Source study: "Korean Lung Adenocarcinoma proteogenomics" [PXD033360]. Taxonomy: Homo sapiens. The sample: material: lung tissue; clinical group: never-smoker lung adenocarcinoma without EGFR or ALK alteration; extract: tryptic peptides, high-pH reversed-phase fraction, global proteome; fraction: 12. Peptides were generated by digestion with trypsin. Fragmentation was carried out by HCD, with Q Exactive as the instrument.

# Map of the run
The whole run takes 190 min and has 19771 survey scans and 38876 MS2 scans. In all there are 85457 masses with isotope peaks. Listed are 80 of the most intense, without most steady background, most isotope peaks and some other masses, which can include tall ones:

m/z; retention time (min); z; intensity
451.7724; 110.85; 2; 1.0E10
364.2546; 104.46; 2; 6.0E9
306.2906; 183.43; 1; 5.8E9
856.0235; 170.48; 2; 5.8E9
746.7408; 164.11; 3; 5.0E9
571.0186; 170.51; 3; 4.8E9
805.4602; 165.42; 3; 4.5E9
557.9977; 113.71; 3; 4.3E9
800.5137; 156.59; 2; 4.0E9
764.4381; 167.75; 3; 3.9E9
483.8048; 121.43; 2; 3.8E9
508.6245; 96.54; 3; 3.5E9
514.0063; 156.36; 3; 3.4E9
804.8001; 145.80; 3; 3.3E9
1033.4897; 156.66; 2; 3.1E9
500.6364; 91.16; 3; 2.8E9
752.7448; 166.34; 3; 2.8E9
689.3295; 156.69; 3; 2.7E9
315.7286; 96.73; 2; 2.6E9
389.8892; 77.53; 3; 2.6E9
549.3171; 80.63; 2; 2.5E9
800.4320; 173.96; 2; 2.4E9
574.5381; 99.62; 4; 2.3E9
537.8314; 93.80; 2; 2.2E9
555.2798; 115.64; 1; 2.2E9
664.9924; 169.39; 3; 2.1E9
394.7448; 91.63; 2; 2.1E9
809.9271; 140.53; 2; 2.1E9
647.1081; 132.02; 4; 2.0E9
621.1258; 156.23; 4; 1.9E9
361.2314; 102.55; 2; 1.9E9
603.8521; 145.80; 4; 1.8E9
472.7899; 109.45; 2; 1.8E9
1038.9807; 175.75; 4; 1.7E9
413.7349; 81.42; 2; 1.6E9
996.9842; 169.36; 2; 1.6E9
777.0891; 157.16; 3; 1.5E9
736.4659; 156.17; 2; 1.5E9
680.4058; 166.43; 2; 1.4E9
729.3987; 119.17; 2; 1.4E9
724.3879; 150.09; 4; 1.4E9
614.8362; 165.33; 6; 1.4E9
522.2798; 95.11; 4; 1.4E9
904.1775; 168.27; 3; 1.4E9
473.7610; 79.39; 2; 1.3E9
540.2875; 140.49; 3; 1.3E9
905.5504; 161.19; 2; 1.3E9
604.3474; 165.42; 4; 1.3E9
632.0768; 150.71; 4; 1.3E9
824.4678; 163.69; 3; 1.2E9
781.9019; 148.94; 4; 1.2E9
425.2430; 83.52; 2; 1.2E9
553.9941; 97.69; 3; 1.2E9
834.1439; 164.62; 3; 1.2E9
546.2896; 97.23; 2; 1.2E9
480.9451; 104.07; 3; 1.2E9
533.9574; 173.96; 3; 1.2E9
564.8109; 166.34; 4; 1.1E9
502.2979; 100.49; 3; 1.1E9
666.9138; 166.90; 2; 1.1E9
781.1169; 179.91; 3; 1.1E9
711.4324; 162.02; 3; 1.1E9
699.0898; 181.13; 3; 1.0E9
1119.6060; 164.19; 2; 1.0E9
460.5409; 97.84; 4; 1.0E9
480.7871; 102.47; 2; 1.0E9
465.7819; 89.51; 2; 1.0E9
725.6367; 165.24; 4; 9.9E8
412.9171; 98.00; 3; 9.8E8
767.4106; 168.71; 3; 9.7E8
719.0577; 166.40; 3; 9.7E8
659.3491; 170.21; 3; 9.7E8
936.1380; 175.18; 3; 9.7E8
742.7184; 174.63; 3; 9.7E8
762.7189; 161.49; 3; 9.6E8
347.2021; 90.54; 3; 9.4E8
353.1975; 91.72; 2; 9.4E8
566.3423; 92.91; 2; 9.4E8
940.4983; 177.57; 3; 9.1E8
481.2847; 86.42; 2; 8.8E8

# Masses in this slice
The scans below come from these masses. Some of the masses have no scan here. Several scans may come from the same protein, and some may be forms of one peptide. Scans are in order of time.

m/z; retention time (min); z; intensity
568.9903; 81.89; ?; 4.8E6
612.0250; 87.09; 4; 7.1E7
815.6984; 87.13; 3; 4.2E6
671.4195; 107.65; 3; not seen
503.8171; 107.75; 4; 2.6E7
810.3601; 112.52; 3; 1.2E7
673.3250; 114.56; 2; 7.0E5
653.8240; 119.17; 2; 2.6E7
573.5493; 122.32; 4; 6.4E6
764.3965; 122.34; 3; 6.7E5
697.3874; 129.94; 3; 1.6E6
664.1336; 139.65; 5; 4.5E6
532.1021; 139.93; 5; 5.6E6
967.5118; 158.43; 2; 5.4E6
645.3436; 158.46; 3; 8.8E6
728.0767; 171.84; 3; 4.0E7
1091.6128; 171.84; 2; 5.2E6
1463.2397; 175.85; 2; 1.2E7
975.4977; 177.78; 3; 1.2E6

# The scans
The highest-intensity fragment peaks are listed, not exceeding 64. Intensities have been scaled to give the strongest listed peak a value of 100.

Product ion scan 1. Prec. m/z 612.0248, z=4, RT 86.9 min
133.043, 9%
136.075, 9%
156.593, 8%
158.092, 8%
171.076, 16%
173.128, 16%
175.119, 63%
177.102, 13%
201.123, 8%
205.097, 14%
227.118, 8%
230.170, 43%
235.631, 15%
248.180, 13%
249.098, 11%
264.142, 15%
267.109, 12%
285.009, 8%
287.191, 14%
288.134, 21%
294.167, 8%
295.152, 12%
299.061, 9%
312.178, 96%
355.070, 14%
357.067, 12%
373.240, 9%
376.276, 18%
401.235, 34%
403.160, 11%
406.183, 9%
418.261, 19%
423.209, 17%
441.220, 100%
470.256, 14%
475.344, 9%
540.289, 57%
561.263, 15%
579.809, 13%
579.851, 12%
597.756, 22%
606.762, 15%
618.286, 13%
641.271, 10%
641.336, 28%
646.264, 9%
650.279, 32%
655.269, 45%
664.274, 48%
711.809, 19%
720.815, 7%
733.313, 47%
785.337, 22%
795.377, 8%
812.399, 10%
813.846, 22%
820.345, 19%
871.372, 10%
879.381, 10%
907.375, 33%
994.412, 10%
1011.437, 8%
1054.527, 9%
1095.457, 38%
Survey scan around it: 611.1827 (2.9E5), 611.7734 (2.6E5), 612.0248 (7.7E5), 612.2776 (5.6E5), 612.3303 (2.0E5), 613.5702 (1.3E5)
Ions assigned: 175.119 is y1; 312.178 is y2; 156.593 is y2^2+; 441.220 is y3; 540.289 is y4; 641.336 is y5; 812.399 is y7; 1054.527 is y9; 287.191 is b1; 401.235 is b2; 561.263 is b3; 618.286 is b4; 733.313 is b5; 820.345 is b6; 907.375 is b7; 994.412 is b8; 158.092 is y1-NH3; 294.167 is y2-H2O; 295.152 is y2-NH3; 423.209 is y3-H2O; 795.377 is y7-NH3; 373.240 is a2; 879.381 is a7; 173.128 is internal-SL-CO; 201.123 is internal-SL; 249.098 is internal-EH-H2O; 267.109 is internal-EH; 133.043 is C(cam) immonium; 136.075 is Y immonium; 230.170 is cleaved tag
ID: (+229.16)-GNC(+57.02)GDSSSM(+15.99)YSLEGNTVEHR 90%

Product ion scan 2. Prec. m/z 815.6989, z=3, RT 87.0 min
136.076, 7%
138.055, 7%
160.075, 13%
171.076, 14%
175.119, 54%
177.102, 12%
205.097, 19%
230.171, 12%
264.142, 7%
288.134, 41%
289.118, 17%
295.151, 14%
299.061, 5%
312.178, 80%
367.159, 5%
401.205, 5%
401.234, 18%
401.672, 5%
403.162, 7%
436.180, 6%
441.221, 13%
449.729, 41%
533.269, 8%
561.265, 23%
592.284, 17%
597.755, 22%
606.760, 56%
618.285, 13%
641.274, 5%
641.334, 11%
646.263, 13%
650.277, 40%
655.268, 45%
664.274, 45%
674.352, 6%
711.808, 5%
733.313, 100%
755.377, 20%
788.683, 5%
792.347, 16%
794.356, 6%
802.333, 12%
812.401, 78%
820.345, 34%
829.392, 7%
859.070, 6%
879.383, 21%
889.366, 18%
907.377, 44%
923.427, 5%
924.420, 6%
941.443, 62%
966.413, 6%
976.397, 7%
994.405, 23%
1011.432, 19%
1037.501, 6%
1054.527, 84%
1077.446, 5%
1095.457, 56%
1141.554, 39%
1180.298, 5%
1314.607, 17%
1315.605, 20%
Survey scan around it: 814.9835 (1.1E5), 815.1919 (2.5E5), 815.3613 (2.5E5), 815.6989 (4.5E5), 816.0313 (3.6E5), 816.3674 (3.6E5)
The same neutral mass as scan 1, in a different charge state and at about the same time. The peaks in common include scan 1's b7, b8, y1, y2, y3, y5, y7 and y9.
Ions assigned: 175.119 is y1; 312.178 is y2; 441.221 is y3; 641.334 is y5; 755.377 is y6; 812.401 is y7; 941.443 is y8; 1054.527 is y9; 1141.554 is y10; 401.234 is b2; 561.265 is b3; 618.285 is b4; 733.313 is b5; 820.345 is b6; 907.377 is b7; 994.405 is b8; 295.151 is y2-NH3; 923.427 is y8-H2O; 924.420 is y8-NH3; 1037.501 is y9-NH3; 802.333 is b6-H2O; 889.366 is b7-H2O; 976.397 is b8-H2O; 1077.446 is b9-CH4SO; 533.269 is a3; 792.347 is a6; 879.383 is a7; 966.413 is a8; 794.356 is precursor-CH4SO^3+; 136.076 is Y immonium; 230.171 is cleaved tag
ID: (+229.16)-GNC(+57.02)GDSSSM(+15.99)YSLEGNTVEHR 90%

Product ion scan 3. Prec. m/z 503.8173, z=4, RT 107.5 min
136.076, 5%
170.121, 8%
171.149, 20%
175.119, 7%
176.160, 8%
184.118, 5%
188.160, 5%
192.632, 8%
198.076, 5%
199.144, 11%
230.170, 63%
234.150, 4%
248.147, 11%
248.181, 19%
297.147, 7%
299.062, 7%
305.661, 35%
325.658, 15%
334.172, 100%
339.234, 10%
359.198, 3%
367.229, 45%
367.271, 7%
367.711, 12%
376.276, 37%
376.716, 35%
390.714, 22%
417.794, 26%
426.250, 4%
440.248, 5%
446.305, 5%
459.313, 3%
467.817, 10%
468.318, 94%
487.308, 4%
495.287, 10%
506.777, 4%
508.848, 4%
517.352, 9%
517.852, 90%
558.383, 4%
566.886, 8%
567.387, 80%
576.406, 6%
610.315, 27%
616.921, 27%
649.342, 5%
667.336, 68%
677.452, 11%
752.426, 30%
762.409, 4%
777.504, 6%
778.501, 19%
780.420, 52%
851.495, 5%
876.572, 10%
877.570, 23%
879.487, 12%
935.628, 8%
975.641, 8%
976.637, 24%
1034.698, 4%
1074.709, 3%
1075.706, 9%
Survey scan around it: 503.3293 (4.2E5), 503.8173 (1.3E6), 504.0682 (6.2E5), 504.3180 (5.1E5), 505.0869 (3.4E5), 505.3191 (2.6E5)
Ions assigned: 376.276 is y1; 367.271 is y2^2+; 417.794 is y3^2+; 935.628 is y4; 468.318 is y4^2+; 1034.698 is y5; 517.852 is y5^2+; 567.387 is y6^2+; 616.921 is y7^2+; 367.229 is b1; 184.118 is b1^2+; 495.287 is b2; 248.147 is b2^2+; 610.315 is b3; 305.661 is b3^2+; 667.336 is b4; 334.172 is b4^2+; 780.420 is b5; 390.714 is b5^2+; 879.487 is b6; 440.248 is b6^2+; 459.313 is y4-H2O^2+; 508.848 is y5-H2O^2+; 558.383 is y6-H2O^2+; 297.147 is b3-NH3^2+; 325.658 is b4-NH3^2+; 762.409 is b5-H2O; 339.234 is a1; 752.426 is a5; 851.495 is a6; 171.149 is internal-VV-CO; 199.144 is internal-VV; 230.170 is cleaved tag
ID: (+229.16)-HQDGLVVVTTK(+229.16)K(+229.16) 99%

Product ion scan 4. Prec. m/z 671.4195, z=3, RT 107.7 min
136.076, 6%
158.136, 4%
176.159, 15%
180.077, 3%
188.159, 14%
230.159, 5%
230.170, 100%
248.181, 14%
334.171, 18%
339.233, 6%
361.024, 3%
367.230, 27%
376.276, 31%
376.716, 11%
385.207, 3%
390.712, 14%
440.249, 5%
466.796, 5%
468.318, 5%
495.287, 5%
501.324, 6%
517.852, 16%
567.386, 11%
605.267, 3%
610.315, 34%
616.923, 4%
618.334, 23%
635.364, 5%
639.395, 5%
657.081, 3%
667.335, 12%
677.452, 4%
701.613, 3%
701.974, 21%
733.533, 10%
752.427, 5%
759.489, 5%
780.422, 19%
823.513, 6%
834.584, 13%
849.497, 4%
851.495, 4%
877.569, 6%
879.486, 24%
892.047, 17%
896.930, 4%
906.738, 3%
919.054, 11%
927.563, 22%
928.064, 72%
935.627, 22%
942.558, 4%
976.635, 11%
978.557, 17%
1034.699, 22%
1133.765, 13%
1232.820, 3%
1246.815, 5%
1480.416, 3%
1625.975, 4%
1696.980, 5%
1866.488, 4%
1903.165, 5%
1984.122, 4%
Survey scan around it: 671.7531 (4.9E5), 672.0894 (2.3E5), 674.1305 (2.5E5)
Same neutral mass as scan 3, in a different charge state and at about the same time. Shared peaks include that scan's b6^2+, y1, y4, y4^2+, y5, y5^2+, y6^2+ and y7^2+.
Ions assigned: 376.276 is y1; 733.533 is y2; 834.584 is y3; 935.627 is y4; 468.318 is y4^2+; 1034.699 is y5; 517.852 is y5^2+; 1133.765 is y6; 567.386 is y6^2+; 1232.820 is y7; 616.923 is y7^2+; 701.974 is y9^2+; 759.489 is y10^2+; 823.513 is y11^2+; 367.230 is b1; 495.287 is b2; 610.315 is b3; 667.335 is b4; 334.171 is b4^2+; 780.422 is b5; 390.712 is b5^2+; 879.486 is b6; 440.249 is b6^2+; 978.557 is b7; 339.233 is a1; 752.427 is a5; 851.495 is a6; 385.207 is internal-DGLV; 230.170 is cleaved tag
ID: (+229.16)-HQDGLVVVTTK(+229.16)K(+229.16) 99%

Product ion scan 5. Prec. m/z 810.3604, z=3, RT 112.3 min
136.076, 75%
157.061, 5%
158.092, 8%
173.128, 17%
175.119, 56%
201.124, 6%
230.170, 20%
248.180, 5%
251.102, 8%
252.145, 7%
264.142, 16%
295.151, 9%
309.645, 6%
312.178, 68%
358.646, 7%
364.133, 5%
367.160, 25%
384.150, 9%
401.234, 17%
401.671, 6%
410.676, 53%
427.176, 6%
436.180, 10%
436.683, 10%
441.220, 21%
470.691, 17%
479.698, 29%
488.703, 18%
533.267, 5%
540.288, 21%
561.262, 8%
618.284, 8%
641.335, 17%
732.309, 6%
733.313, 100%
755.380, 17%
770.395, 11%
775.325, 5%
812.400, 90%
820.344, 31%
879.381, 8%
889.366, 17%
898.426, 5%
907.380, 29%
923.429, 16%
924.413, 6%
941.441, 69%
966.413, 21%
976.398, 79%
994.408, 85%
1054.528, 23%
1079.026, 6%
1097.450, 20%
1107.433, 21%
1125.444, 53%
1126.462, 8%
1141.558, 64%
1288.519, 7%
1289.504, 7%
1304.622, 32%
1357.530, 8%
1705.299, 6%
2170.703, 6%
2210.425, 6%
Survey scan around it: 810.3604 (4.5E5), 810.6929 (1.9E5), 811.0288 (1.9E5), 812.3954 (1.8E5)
Compared with scan 1, this peptide measures about 16.01 Da lighter. Recurring here: that scan's b8, y1, y2, y3, y4, y5, y7 and y9.
Ions assigned: 175.119 is y1; 312.178 is y2; 441.220 is y3; 540.288 is y4; 641.335 is y5; 755.380 is y6; 812.400 is y7; 941.441 is y8; 1054.528 is y9; 1141.558 is y10; 1304.622 is y11; 401.234 is b2; 561.262 is b3; 618.284 is b4; 733.313 is b5; 820.344 is b6; 907.380 is b7; 994.408 is b8; 1125.444 is b9; 1288.519 is b10; 158.092 is y1-NH3; 295.151 is y2-NH3; 923.429 is y8-H2O; 924.413 is y8-NH3; 889.366 is b7-H2O; 976.398 is b8-H2O; 1107.433 is b9-H2O; 1357.530 is b11-H2O; 533.267 is a3; 879.381 is a7; 966.413 is a8; 1097.450 is a9; 173.128 is internal-SL-CO; 201.124 is internal-SL; 251.102 is internal-YS; 136.076 is Y immonium; 230.170 is cleaved tag
ID: (+229.16)-GNC(+57.02)GDSSSMYSLEGNTVEHR 99%

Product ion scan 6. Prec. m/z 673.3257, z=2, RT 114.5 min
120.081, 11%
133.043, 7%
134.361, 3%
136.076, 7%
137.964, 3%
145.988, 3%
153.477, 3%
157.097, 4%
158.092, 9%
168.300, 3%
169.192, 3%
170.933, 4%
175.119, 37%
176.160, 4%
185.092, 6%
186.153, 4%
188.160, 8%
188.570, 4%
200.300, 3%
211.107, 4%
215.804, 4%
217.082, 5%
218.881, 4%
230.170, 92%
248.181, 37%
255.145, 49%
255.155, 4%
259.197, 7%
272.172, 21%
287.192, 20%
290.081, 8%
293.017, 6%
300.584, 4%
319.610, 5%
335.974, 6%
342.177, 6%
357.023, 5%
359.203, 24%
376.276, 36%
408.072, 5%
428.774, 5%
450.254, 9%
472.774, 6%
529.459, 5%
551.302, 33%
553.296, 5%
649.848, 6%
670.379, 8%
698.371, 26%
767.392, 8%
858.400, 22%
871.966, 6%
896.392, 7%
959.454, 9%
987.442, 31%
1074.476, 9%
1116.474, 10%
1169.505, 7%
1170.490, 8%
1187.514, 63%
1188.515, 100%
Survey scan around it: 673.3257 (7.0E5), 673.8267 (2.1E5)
Ions assigned: 175.119 is y1; 272.172 is y2; 359.203 is y3; 896.392 is y7; 287.192 is b1; 450.254 is b2; 551.302 is b3; 698.371 is b4; 858.400 is b5; 987.442 is b6; 1074.476 is b7; 158.092 is y1-NH3; 255.145 is y2-NH3; 342.177 is y3-NH3; 259.197 is a1; 670.379 is a4; 959.454 is a6; 120.081 is F immonium; 133.043 is C(cam) immonium; 136.076 is Y immonium; 230.170 is cleaved tag
ID: (+229.16)-GYTFC(+57.02)ESPR 99%

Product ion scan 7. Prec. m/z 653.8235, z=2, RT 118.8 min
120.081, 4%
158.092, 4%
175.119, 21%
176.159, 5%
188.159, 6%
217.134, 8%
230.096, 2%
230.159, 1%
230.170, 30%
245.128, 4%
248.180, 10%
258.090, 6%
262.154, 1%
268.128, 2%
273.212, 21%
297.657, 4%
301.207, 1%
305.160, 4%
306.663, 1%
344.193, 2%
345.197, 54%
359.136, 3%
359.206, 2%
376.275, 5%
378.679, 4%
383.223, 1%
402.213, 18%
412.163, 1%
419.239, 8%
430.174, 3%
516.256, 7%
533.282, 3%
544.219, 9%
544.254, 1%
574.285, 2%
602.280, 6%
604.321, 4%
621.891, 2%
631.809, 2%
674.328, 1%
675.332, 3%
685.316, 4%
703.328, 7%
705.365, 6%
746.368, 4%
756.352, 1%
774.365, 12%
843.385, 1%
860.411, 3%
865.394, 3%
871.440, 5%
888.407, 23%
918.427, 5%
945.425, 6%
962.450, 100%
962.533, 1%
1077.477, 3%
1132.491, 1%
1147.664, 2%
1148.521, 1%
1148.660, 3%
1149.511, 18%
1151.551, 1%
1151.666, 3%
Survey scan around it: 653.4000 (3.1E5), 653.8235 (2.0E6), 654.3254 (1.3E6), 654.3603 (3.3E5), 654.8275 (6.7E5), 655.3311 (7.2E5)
Ions assigned: 175.119 is y1; 419.239 is y3; 533.282 is y4; 604.321 is y5; 705.365 is y6; 865.394 is y7; 962.450 is y8; 345.197 is b1; 602.280 is b3; 703.328 is b4; 774.365 is b5; 888.407 is b6; 158.092 is y1-NH3; 305.160 is y2-NH3; 402.213 is y3-NH3; 516.256 is y4-NH3; 945.425 is y8-NH3; 685.316 is b4-H2O; 756.352 is b5-H2O; 574.285 is a3; 675.332 is a4; 746.368 is a5; 860.411 is a6; 217.134 is internal-PF-CO; 230.096 is internal-PC(+57.02)-CO; 245.128 is internal-PF; 258.090 is internal-PC(+57.02); 359.136 is internal-PC(+57.02)T; 430.174 is internal-PC(+57.02)TA; 544.219 is internal-PC(+57.02)TAN; 120.081 is F immonium; 230.170 is cleaved tag
ID: (+229.16)-DPC(+57.02)TANPFR 99%

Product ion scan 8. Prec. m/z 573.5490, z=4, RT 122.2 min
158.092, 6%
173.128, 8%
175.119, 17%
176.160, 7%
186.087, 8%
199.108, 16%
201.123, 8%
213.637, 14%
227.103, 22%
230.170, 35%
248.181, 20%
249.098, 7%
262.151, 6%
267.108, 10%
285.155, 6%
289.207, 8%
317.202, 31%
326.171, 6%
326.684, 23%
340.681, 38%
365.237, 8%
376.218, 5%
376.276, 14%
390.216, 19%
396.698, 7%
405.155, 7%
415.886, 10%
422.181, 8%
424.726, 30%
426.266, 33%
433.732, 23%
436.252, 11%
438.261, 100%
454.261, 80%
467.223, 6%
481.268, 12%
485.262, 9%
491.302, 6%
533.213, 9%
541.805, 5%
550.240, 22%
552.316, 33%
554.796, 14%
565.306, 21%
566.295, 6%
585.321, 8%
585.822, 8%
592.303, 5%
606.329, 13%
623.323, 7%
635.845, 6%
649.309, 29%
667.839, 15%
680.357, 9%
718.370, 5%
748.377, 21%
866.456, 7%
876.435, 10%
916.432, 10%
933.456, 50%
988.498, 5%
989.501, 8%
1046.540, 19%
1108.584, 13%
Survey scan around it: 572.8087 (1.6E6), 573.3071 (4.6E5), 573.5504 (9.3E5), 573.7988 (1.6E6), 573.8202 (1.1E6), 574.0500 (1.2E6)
Ions assigned: 175.119 is y1; 262.151 is y2; 422.181 is y3; 550.240 is y4; 649.309 is y5; 748.377 is y6; 876.435 is y7; 933.456 is y8; 1046.540 is y9; 592.303 is y10^2+; 317.202 is b1; 454.261 is b2; 680.357 is b4; 340.681 is b4^2+; 390.216 is b5^2+; 866.456 is b6; 433.732 is b6^2+; 1108.584 is b8; 554.796 is b8^2+; 623.323 is b9^2+; 415.886 is b9^3+; 158.092 is y1-NH3; 405.155 is y3-NH3; 533.213 is y4-NH3; 267.108 is y4-NH3^2+; 916.432 is y8-NH3; 436.252 is b2-H2O; 424.726 is b6-H2O^2+; 481.268 is b7-H2O^2+; 289.207 is a1; 426.266 is a2; 173.128 is internal-SI-CO; 186.087 is internal-GQ; 199.108 is internal-PE-CO; 201.123 is internal-SI; 227.103 is internal-PE; 285.155 is internal-GQV; 326.171 is internal-PEV; 467.223 is internal-SIEH; 230.170 is cleaved tag
ID: (+229.16)-SHPEVSIEHLGQVVQC(+57.02)SR 99%

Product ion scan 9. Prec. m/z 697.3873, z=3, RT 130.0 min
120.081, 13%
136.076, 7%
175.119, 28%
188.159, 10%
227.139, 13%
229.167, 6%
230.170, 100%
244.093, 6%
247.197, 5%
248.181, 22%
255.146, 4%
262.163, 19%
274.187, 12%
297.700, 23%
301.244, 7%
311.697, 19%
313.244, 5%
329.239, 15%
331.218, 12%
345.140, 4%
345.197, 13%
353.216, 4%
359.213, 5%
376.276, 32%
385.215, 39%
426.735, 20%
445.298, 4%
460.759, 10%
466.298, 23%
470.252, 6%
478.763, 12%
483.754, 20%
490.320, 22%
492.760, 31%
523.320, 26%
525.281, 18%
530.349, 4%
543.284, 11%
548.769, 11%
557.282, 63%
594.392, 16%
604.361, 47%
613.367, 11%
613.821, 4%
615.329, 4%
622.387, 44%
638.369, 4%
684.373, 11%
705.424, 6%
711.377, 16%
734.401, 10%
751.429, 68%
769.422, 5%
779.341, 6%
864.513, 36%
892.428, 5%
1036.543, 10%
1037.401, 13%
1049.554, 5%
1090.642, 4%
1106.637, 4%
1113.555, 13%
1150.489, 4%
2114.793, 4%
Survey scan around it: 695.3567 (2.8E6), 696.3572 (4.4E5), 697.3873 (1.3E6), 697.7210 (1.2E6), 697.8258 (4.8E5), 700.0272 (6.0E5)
Ions assigned: 376.276 is y1; 490.320 is y2; 604.361 is y3; 751.429 is y4; 864.513 is y5; 1106.637 is y7; 329.239 is b1; 466.298 is b2; 523.320 is b3; 262.163 is b3^2+; 622.387 is b4; 311.697 is b4^2+; 769.422 is b5; 385.215 is b5^2+; 492.760 is b7^2+; 1113.555 is b8; 557.282 is b8^2+; 613.821 is b9^2+; 734.401 is y4-NH3; 705.424 is b5-CH4SO; 426.735 is b6-H2O^2+; 483.754 is b7-H2O^2+; 1049.554 is b8-CH4SO; 548.769 is b8-NH3^2+; 301.244 is a1; 594.392 is a4; 244.093 is internal-NE; 345.140 is internal-TNE; 120.081 is F immonium; 230.170 is cleaved tag
ID: (+229.16)-VHGVM(+15.99)TNEIIFNNK(+229.16) 99%

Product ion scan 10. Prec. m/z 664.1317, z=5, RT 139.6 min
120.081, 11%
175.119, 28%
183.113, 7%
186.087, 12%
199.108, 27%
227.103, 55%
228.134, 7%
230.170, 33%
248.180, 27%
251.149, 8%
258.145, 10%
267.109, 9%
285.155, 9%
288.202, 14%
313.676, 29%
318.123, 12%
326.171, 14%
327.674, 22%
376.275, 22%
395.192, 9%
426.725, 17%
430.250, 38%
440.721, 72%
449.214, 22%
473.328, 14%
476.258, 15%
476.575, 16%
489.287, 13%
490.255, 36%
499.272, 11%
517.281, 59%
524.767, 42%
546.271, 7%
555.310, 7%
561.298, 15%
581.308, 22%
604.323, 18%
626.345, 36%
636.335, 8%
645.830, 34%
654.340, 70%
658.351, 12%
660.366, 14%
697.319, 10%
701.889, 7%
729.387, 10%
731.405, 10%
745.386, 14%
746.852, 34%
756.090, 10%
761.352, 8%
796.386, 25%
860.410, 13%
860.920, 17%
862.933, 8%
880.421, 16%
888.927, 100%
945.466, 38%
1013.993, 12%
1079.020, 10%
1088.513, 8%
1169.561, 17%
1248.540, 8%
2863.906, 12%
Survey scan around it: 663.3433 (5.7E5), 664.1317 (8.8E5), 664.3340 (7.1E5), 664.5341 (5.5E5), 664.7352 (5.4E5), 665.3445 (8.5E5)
Ions assigned: 175.119 is y1; 604.323 is y5; 697.319 is y11^2+; 746.852 is y12^2+; 796.386 is y13^2+; 860.410 is y14^2+; 888.927 is y15^2+; 945.466 is y16^2+; 1013.993 is y17^2+; 1169.561 is y20^2+; 430.250 is b2; 517.281 is b3; 654.340 is b4; 327.674 is b4^2+; 440.721 is b6^2+; 490.255 is b7^2+; 524.767 is b8^2+; 581.308 is b9^2+; 645.830 is b10^2+; 476.575 is b11^3+; 318.123 is y2-NH3; 1088.513 is y9-NH3; 1248.540 is y10-NH3; 499.272 is b3-H2O; 636.335 is b4-H2O; 489.287 is a3; 626.345 is a4; 183.113 is internal-S(-18.01)I; 186.087 is internal-GQ; 199.108 is internal-PE-CO; 227.103 is internal-PE; 228.134 is internal-QV; 251.149 is internal-HL; 267.109 is internal-EH; 285.155 is internal-GQV; 326.171 is internal-PEV; 395.192 is internal-PEVS(-18.01); 449.214 is internal-S(-18.01)IEH; 230.170 is cleaved tag
ID: (+229.16)-AESHPEVS(-18.01)IEHLGQVVQC(+57.02)SREEGLVC(+57.02)R 85%

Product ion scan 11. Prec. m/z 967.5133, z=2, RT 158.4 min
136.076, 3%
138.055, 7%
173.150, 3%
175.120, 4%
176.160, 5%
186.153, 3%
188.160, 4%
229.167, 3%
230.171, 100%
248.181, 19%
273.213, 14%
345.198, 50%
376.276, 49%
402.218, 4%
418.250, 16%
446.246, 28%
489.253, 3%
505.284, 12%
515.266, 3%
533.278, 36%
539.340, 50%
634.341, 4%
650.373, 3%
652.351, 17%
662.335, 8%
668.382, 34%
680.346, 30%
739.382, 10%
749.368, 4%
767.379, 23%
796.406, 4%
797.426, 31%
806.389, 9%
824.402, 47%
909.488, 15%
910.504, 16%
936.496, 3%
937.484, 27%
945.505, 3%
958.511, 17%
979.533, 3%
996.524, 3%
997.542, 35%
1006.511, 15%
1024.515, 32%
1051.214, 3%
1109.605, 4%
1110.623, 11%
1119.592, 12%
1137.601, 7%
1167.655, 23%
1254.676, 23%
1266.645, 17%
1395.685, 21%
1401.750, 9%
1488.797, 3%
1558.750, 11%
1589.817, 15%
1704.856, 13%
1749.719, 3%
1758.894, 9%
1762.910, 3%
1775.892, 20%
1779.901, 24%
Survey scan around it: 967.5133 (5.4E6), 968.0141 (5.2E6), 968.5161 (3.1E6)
Ions assigned: 376.276 is y1; 539.340 is y2; 668.382 is y3; 797.426 is y4; 910.504 is y5; 997.542 is y6; 1110.623 is y7; 1167.655 is y8; 1254.676 is y9; 1401.750 is y10; 1589.817 is y12; 345.198 is b1; 446.246 is b2; 533.278 is b3; 680.346 is b4; 767.379 is b5; 824.402 is b6; 937.484 is b7; 1024.515 is b8; 1137.601 is b9; 1266.645 is b10; 1395.685 is b11; 1558.750 is b12; 650.373 is y3-H2O; 979.533 is y6-H2O; 515.266 is b3-H2O; 662.335 is b4-H2O; 749.368 is b5-H2O; 806.389 is b6-H2O; 1006.511 is b8-H2O; 1119.592 is b9-H2O; 418.250 is a2; 505.284 is a3; 652.351 is a4; 739.382 is a5; 796.406 is a6; 909.488 is a7; 996.524 is a8; 1109.605 is a9; 958.511 is precursor-H2O^2+; 136.076 is Y immonium; 230.171 is cleaved tag
ID: (+229.16)-DTSFSGLSLEEYK(+229.16) 99%

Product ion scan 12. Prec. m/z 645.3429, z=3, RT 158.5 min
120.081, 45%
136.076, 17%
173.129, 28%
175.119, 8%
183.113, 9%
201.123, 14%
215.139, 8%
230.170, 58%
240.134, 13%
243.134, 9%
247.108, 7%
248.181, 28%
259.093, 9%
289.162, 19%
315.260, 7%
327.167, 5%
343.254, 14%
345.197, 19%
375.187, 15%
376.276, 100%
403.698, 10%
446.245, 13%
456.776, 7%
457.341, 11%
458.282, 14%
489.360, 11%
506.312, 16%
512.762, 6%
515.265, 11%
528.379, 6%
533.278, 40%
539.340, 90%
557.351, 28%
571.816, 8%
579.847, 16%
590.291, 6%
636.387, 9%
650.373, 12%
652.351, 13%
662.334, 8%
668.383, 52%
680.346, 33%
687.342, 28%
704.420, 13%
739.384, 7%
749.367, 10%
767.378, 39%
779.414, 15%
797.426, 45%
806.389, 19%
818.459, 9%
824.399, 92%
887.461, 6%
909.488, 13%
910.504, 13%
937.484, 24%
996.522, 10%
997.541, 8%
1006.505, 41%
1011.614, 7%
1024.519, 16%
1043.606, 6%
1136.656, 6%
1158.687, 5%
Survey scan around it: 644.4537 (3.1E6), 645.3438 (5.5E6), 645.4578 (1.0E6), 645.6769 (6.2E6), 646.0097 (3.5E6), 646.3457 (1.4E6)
The same neutral mass as scan 11, at another charge and at about the same time. Recurring here: scan 11's b7, b8, y1, y2, y3, y4, y5 and y6.
Ions assigned: 376.276 is y1; 539.340 is y2; 668.383 is y3; 797.426 is y4; 910.504 is y5; 997.541 is y6; 345.197 is b1; 446.245 is b2; 533.278 is b3; 680.346 is b4; 767.378 is b5; 824.399 is b6; 937.484 is b7; 1024.519 is b8; 650.373 is y3-H2O; 779.414 is y4-H2O; 515.265 is b3-H2O; 662.334 is b4-H2O; 749.367 is b5-H2O; 806.389 is b6-H2O; 1006.505 is b8-H2O; 652.351 is a4; 739.384 is a5; 909.488 is a7; 996.522 is a8; 173.129 is internal-LS-CO; 183.113 is internal-LS-H2O; 201.123 is internal-LS; 215.139 is internal-LE-CO; 243.134 is internal-LE; 259.093 is internal-EE; 120.081 is F immonium; 136.076 is Y immonium; 230.170 is cleaved tag
ID: (+229.16)-DTSFSGLSLEEYK(+229.16) 99%

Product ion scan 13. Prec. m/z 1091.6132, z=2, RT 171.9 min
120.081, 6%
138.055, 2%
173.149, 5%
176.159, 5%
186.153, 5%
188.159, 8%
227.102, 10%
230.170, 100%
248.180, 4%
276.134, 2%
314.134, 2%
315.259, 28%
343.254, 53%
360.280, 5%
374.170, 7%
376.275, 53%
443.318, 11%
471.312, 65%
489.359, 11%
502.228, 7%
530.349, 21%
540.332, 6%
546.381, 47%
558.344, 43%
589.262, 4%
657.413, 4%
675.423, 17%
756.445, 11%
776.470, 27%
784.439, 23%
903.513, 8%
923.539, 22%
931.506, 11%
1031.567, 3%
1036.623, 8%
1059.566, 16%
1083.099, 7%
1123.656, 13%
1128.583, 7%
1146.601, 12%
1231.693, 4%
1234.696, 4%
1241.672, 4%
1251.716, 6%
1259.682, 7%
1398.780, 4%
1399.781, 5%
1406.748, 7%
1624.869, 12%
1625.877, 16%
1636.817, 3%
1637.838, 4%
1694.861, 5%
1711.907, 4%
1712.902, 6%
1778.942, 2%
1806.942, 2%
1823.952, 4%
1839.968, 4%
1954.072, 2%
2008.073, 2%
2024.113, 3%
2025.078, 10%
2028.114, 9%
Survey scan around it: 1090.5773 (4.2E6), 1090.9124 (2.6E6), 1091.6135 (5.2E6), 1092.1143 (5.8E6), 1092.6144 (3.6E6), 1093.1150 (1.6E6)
Ions assigned: 376.275 is y1; 489.359 is y2; 546.381 is y3; 675.423 is y4; 776.470 is y5; 923.539 is y6; 1036.623 is y7; 1123.656 is y8; 1251.716 is y9; 1398.780 is y10; 1624.869 is y12; 1711.907 is y13; 1839.968 is y14; 343.254 is b1; 471.312 is b2; 558.344 is b3; 784.439 is b5; 931.506 is b6; 1059.566 is b7; 1146.601 is b8; 1259.682 is b9; 1406.748 is b10; 1806.942 is b14; 657.413 is y4-H2O; 1234.696 is y9-NH3; 540.332 is b3-H2O; 1128.583 is b8-H2O; 1241.672 is b9-H2O; 315.259 is a1; 443.318 is a2; 530.349 is a3; 756.445 is a5; 903.513 is a6; 1031.567 is a7; 1231.693 is a9; 1778.942 is a14; 1083.099 is precursor-NH3^2+; 227.102 is internal-PE; 276.134 is internal-FQ; 314.134 is internal-SPE; 374.170 is internal-PEF; 502.228 is internal-PEFQ; 589.262 is internal-PEFQS; 120.081 is F immonium; 230.170 is cleaved tag; 1399.781 is y10 13C; 1625.877 is y12 13C; 1712.902 is y13 13C
ID: (+229.16)-LQSPEFQSLFTEGLK(+229.16) 99%

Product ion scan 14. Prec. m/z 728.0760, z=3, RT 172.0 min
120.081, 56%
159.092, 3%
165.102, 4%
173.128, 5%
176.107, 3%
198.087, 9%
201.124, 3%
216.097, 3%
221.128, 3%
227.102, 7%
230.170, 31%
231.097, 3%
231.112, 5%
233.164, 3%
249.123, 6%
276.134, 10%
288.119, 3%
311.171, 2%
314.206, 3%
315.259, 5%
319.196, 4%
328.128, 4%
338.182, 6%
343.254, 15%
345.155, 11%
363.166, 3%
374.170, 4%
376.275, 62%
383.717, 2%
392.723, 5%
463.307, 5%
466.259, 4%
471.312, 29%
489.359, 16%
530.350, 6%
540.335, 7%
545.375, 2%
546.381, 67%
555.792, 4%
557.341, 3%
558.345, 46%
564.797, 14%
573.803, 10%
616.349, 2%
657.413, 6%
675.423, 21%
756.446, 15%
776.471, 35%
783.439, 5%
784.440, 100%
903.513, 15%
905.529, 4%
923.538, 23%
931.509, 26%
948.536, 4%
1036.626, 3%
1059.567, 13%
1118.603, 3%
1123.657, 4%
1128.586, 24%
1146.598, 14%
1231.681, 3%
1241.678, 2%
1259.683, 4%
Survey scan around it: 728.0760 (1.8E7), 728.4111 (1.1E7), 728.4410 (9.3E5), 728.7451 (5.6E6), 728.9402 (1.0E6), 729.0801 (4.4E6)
The same neutral mass as scan 13, at another charge and at about the same time. Shared peaks include that scan's y1, y2, y3, y4, y5, y6, y7 and y8.
Ions assigned: 376.275 is y1; 489.359 is y2; 546.381 is y3; 675.423 is y4; 776.471 is y5; 923.538 is y6; 1036.626 is y7; 1123.657 is y8; 343.254 is b1; 471.312 is b2; 558.345 is b3; 784.440 is b5; 931.509 is b6; 1059.567 is b7; 1146.598 is b8; 1259.683 is b9; 657.413 is y4-H2O; 905.529 is y6-H2O; 540.335 is b3-H2O; 1128.586 is b8-H2O; 1241.678 is b9-H2O; 315.259 is a1; 530.350 is a3; 756.446 is a5; 903.513 is a6; 1118.603 is a8; 1231.681 is a9; 173.128 is internal-SL-CO; 198.087 is internal-QS-H2O; 201.124 is internal-SL; 216.097 is internal-QS; 221.128 is internal-FT-CO; 227.102 is internal-PE; 231.097 is internal-TE; 231.112 is internal-FT-H2O; 249.123 is internal-FT; 276.134 is internal-FQ; 288.119 is internal-TEG; 345.155 is internal-FQS-H2O; 363.166 is internal-FQS; 374.170 is internal-PEF; 120.081 is F immonium; 230.170 is cleaved tag
ID: (+229.16)-LQSPEFQSLFTEGLK(+229.16) 99%

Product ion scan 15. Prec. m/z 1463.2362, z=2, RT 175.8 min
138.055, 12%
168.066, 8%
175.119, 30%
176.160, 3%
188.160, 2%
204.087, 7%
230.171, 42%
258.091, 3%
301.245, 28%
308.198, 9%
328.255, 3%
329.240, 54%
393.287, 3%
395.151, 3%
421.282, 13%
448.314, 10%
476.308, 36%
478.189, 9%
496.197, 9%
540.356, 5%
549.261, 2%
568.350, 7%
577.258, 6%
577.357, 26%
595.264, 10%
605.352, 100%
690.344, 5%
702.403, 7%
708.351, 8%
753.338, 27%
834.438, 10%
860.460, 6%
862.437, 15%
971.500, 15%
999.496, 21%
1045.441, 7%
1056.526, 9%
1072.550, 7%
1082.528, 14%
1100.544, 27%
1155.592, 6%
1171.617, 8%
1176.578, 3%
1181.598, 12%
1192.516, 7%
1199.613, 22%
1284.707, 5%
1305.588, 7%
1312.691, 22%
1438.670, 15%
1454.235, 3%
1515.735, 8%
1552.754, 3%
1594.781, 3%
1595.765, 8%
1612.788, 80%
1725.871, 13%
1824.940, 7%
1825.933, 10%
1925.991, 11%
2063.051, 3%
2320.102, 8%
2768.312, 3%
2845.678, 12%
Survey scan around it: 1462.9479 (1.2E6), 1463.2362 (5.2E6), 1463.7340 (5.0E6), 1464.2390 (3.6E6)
Ions assigned: 175.119 is y1; 753.338 is y6; 1045.441 is y8; 1192.516 is y9; 1305.588 is y10; 1515.735 is y12; 1612.788 is y13; 1725.871 is y14; 1824.940 is y15; 1925.991 is y16; 2063.051 is y17; 329.240 is b1; 476.308 is b2; 605.352 is b3; 702.403 is b4; 862.437 is b5; 999.496 is b6; 1100.544 is b7; 1199.613 is b8; 1312.691 is b9; 1594.781 is y13-H2O; 1595.765 is y13-NH3; 1082.528 is b7-H2O; 1181.598 is b8-H2O; 301.245 is a1; 448.314 is a2; 577.357 is a3; 834.438 is a5; 971.500 is a6; 1072.550 is a7; 1171.617 is a8; 1284.707 is a9; 1454.235 is precursor-NH3^2+; 258.091 is internal-PC(+57.02); 308.198 is internal-IPP; 395.151 is internal-PC(+57.02)H; 421.282 is internal-IPPL; 496.197 is internal-PC(+57.02)HT; 568.350 is internal-PPLLF; 595.264 is internal-PC(+57.02)HTV; 708.351 is internal-PC(+57.02)HTVI; 230.171 is cleaved tag; 1825.933 is y15 13C
ID: (+229.16)-VFEPC(+57.02)HTVIPPLLFYEGC(+57.02)VFDR selected as M+1 99%

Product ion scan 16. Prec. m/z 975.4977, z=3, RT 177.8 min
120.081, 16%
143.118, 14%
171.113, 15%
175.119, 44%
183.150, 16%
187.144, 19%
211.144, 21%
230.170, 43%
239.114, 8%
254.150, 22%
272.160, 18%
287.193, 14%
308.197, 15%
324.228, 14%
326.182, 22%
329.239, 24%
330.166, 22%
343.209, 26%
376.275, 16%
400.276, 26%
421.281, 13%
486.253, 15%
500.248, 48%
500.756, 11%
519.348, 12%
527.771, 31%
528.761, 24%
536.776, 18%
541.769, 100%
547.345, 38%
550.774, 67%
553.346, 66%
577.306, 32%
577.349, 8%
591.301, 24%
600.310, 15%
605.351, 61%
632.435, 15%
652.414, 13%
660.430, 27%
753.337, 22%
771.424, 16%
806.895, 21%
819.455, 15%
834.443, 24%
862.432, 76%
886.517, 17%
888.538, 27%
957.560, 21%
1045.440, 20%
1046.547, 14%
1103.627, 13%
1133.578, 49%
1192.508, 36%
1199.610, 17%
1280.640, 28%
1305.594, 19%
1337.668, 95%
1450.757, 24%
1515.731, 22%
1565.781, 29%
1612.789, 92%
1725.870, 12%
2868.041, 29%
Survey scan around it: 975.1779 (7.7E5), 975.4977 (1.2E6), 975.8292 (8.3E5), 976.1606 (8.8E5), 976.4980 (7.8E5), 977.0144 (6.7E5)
Ions assigned: 175.119 is y1; 753.337 is y6; 1045.440 is y8; 1192.508 is y9; 1305.594 is y10; 1515.731 is y12; 1612.789 is y13; 806.895 is y13^2+; 1725.870 is y14; 329.239 is b1; 605.351 is b3; 862.432 is b5; 500.248 is b6^2+; 550.774 is b7^2+; 1199.610 is b8; 600.310 is b8^2+; 541.769 is b7-H2O^2+; 591.301 is b8-H2O^2+; 577.349 is a3; 834.443 is a5; 183.150 is internal-IP-CO; 211.144 is internal-IP; 239.114 is internal-HT; 308.197 is internal-IPP; 324.228 is internal-PLL; 421.281 is internal-IPPL; 120.081 is F immonium; 230.170 is cleaved tag
ID: (+229.16)-VFEPC(+57.02)HTVIPPLLFYEGC(+57.02)VFDR 99%

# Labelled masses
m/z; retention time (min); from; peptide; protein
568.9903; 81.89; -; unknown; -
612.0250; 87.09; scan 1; (+229.16)-GNC(+57.02)GDSSSM(+15.99)YSLEGNTVEHR; MUC5AC
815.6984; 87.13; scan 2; (+229.16)-GNC(+57.02)GDSSSM(+15.99)YSLEGNTVEHR; MUC5AC
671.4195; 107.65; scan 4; (+229.16)-HQDGLVVVTTK(+229.16)K(+229.16); MUC5AC
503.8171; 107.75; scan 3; (+229.16)-HQDGLVVVTTK(+229.16)K(+229.16); MUC5AC
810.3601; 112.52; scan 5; (+229.16)-GNC(+57.02)GDSSSMYSLEGNTVEHR; MUC5AC
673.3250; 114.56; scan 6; (+229.16)-GYTFC(+57.02)ESPR; MUC5AC
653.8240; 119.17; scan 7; (+229.16)-DPC(+57.02)TANPFR; MUC5AC (or a close relative)
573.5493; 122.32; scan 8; (+229.16)-SHPEVSIEHLGQVVQC(+57.02)SR; MUC5AC
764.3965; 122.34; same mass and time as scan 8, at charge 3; (+229.16)-SHPEVSIEHLGQVVQC(+57.02)SR; MUC5AC
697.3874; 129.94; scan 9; (+229.16)-VHGVM(+15.99)TNEIIFNNK(+229.16); MUC5AC
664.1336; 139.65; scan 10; (+229.16)-AESHPEVS(-18.01)IEHLGQVVQC(+57.02)SREEGLVC(+57.02)R; MUC5AC
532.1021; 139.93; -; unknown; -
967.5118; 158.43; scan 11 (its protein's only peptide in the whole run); (+229.16)-DTSFSGLSLEEYK(+229.16); UQCC2 (rests on one peptide)
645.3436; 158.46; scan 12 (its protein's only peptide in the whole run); (+229.16)-DTSFSGLSLEEYK(+229.16); UQCC2 (rests on one peptide)
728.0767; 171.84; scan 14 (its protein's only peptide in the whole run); (+229.16)-LQSPEFQSLFTEGLK(+229.16); TRNT1 (rests on one peptide)
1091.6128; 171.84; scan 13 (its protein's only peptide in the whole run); (+229.16)-LQSPEFQSLFTEGLK(+229.16); TRNT1 (rests on one peptide)
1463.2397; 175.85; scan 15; (+229.16)-VFEPC(+57.02)HTVIPPLLFYEGC(+57.02)VFDR selected as M+1; MUC5AC
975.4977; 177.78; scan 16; (+229.16)-VFEPC(+57.02)HTVIPPLLFYEGC(+57.02)VFDR; MUC5AC

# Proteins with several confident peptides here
- Scans 1, 2, 3, 4, 5, 6, 7, 8, 9, 10, 15 and 16: 8 peptides of Mucin-5AC (MUC5AC, P98088). These scans cover residues 1079-1087, 1612-1620, 1796-1813, 3273-3299, 4995-5008, 5154-5175, 5485-5496 and 5559-5578 of its 5654 residues. 1 of the peptides could also come from a close relative.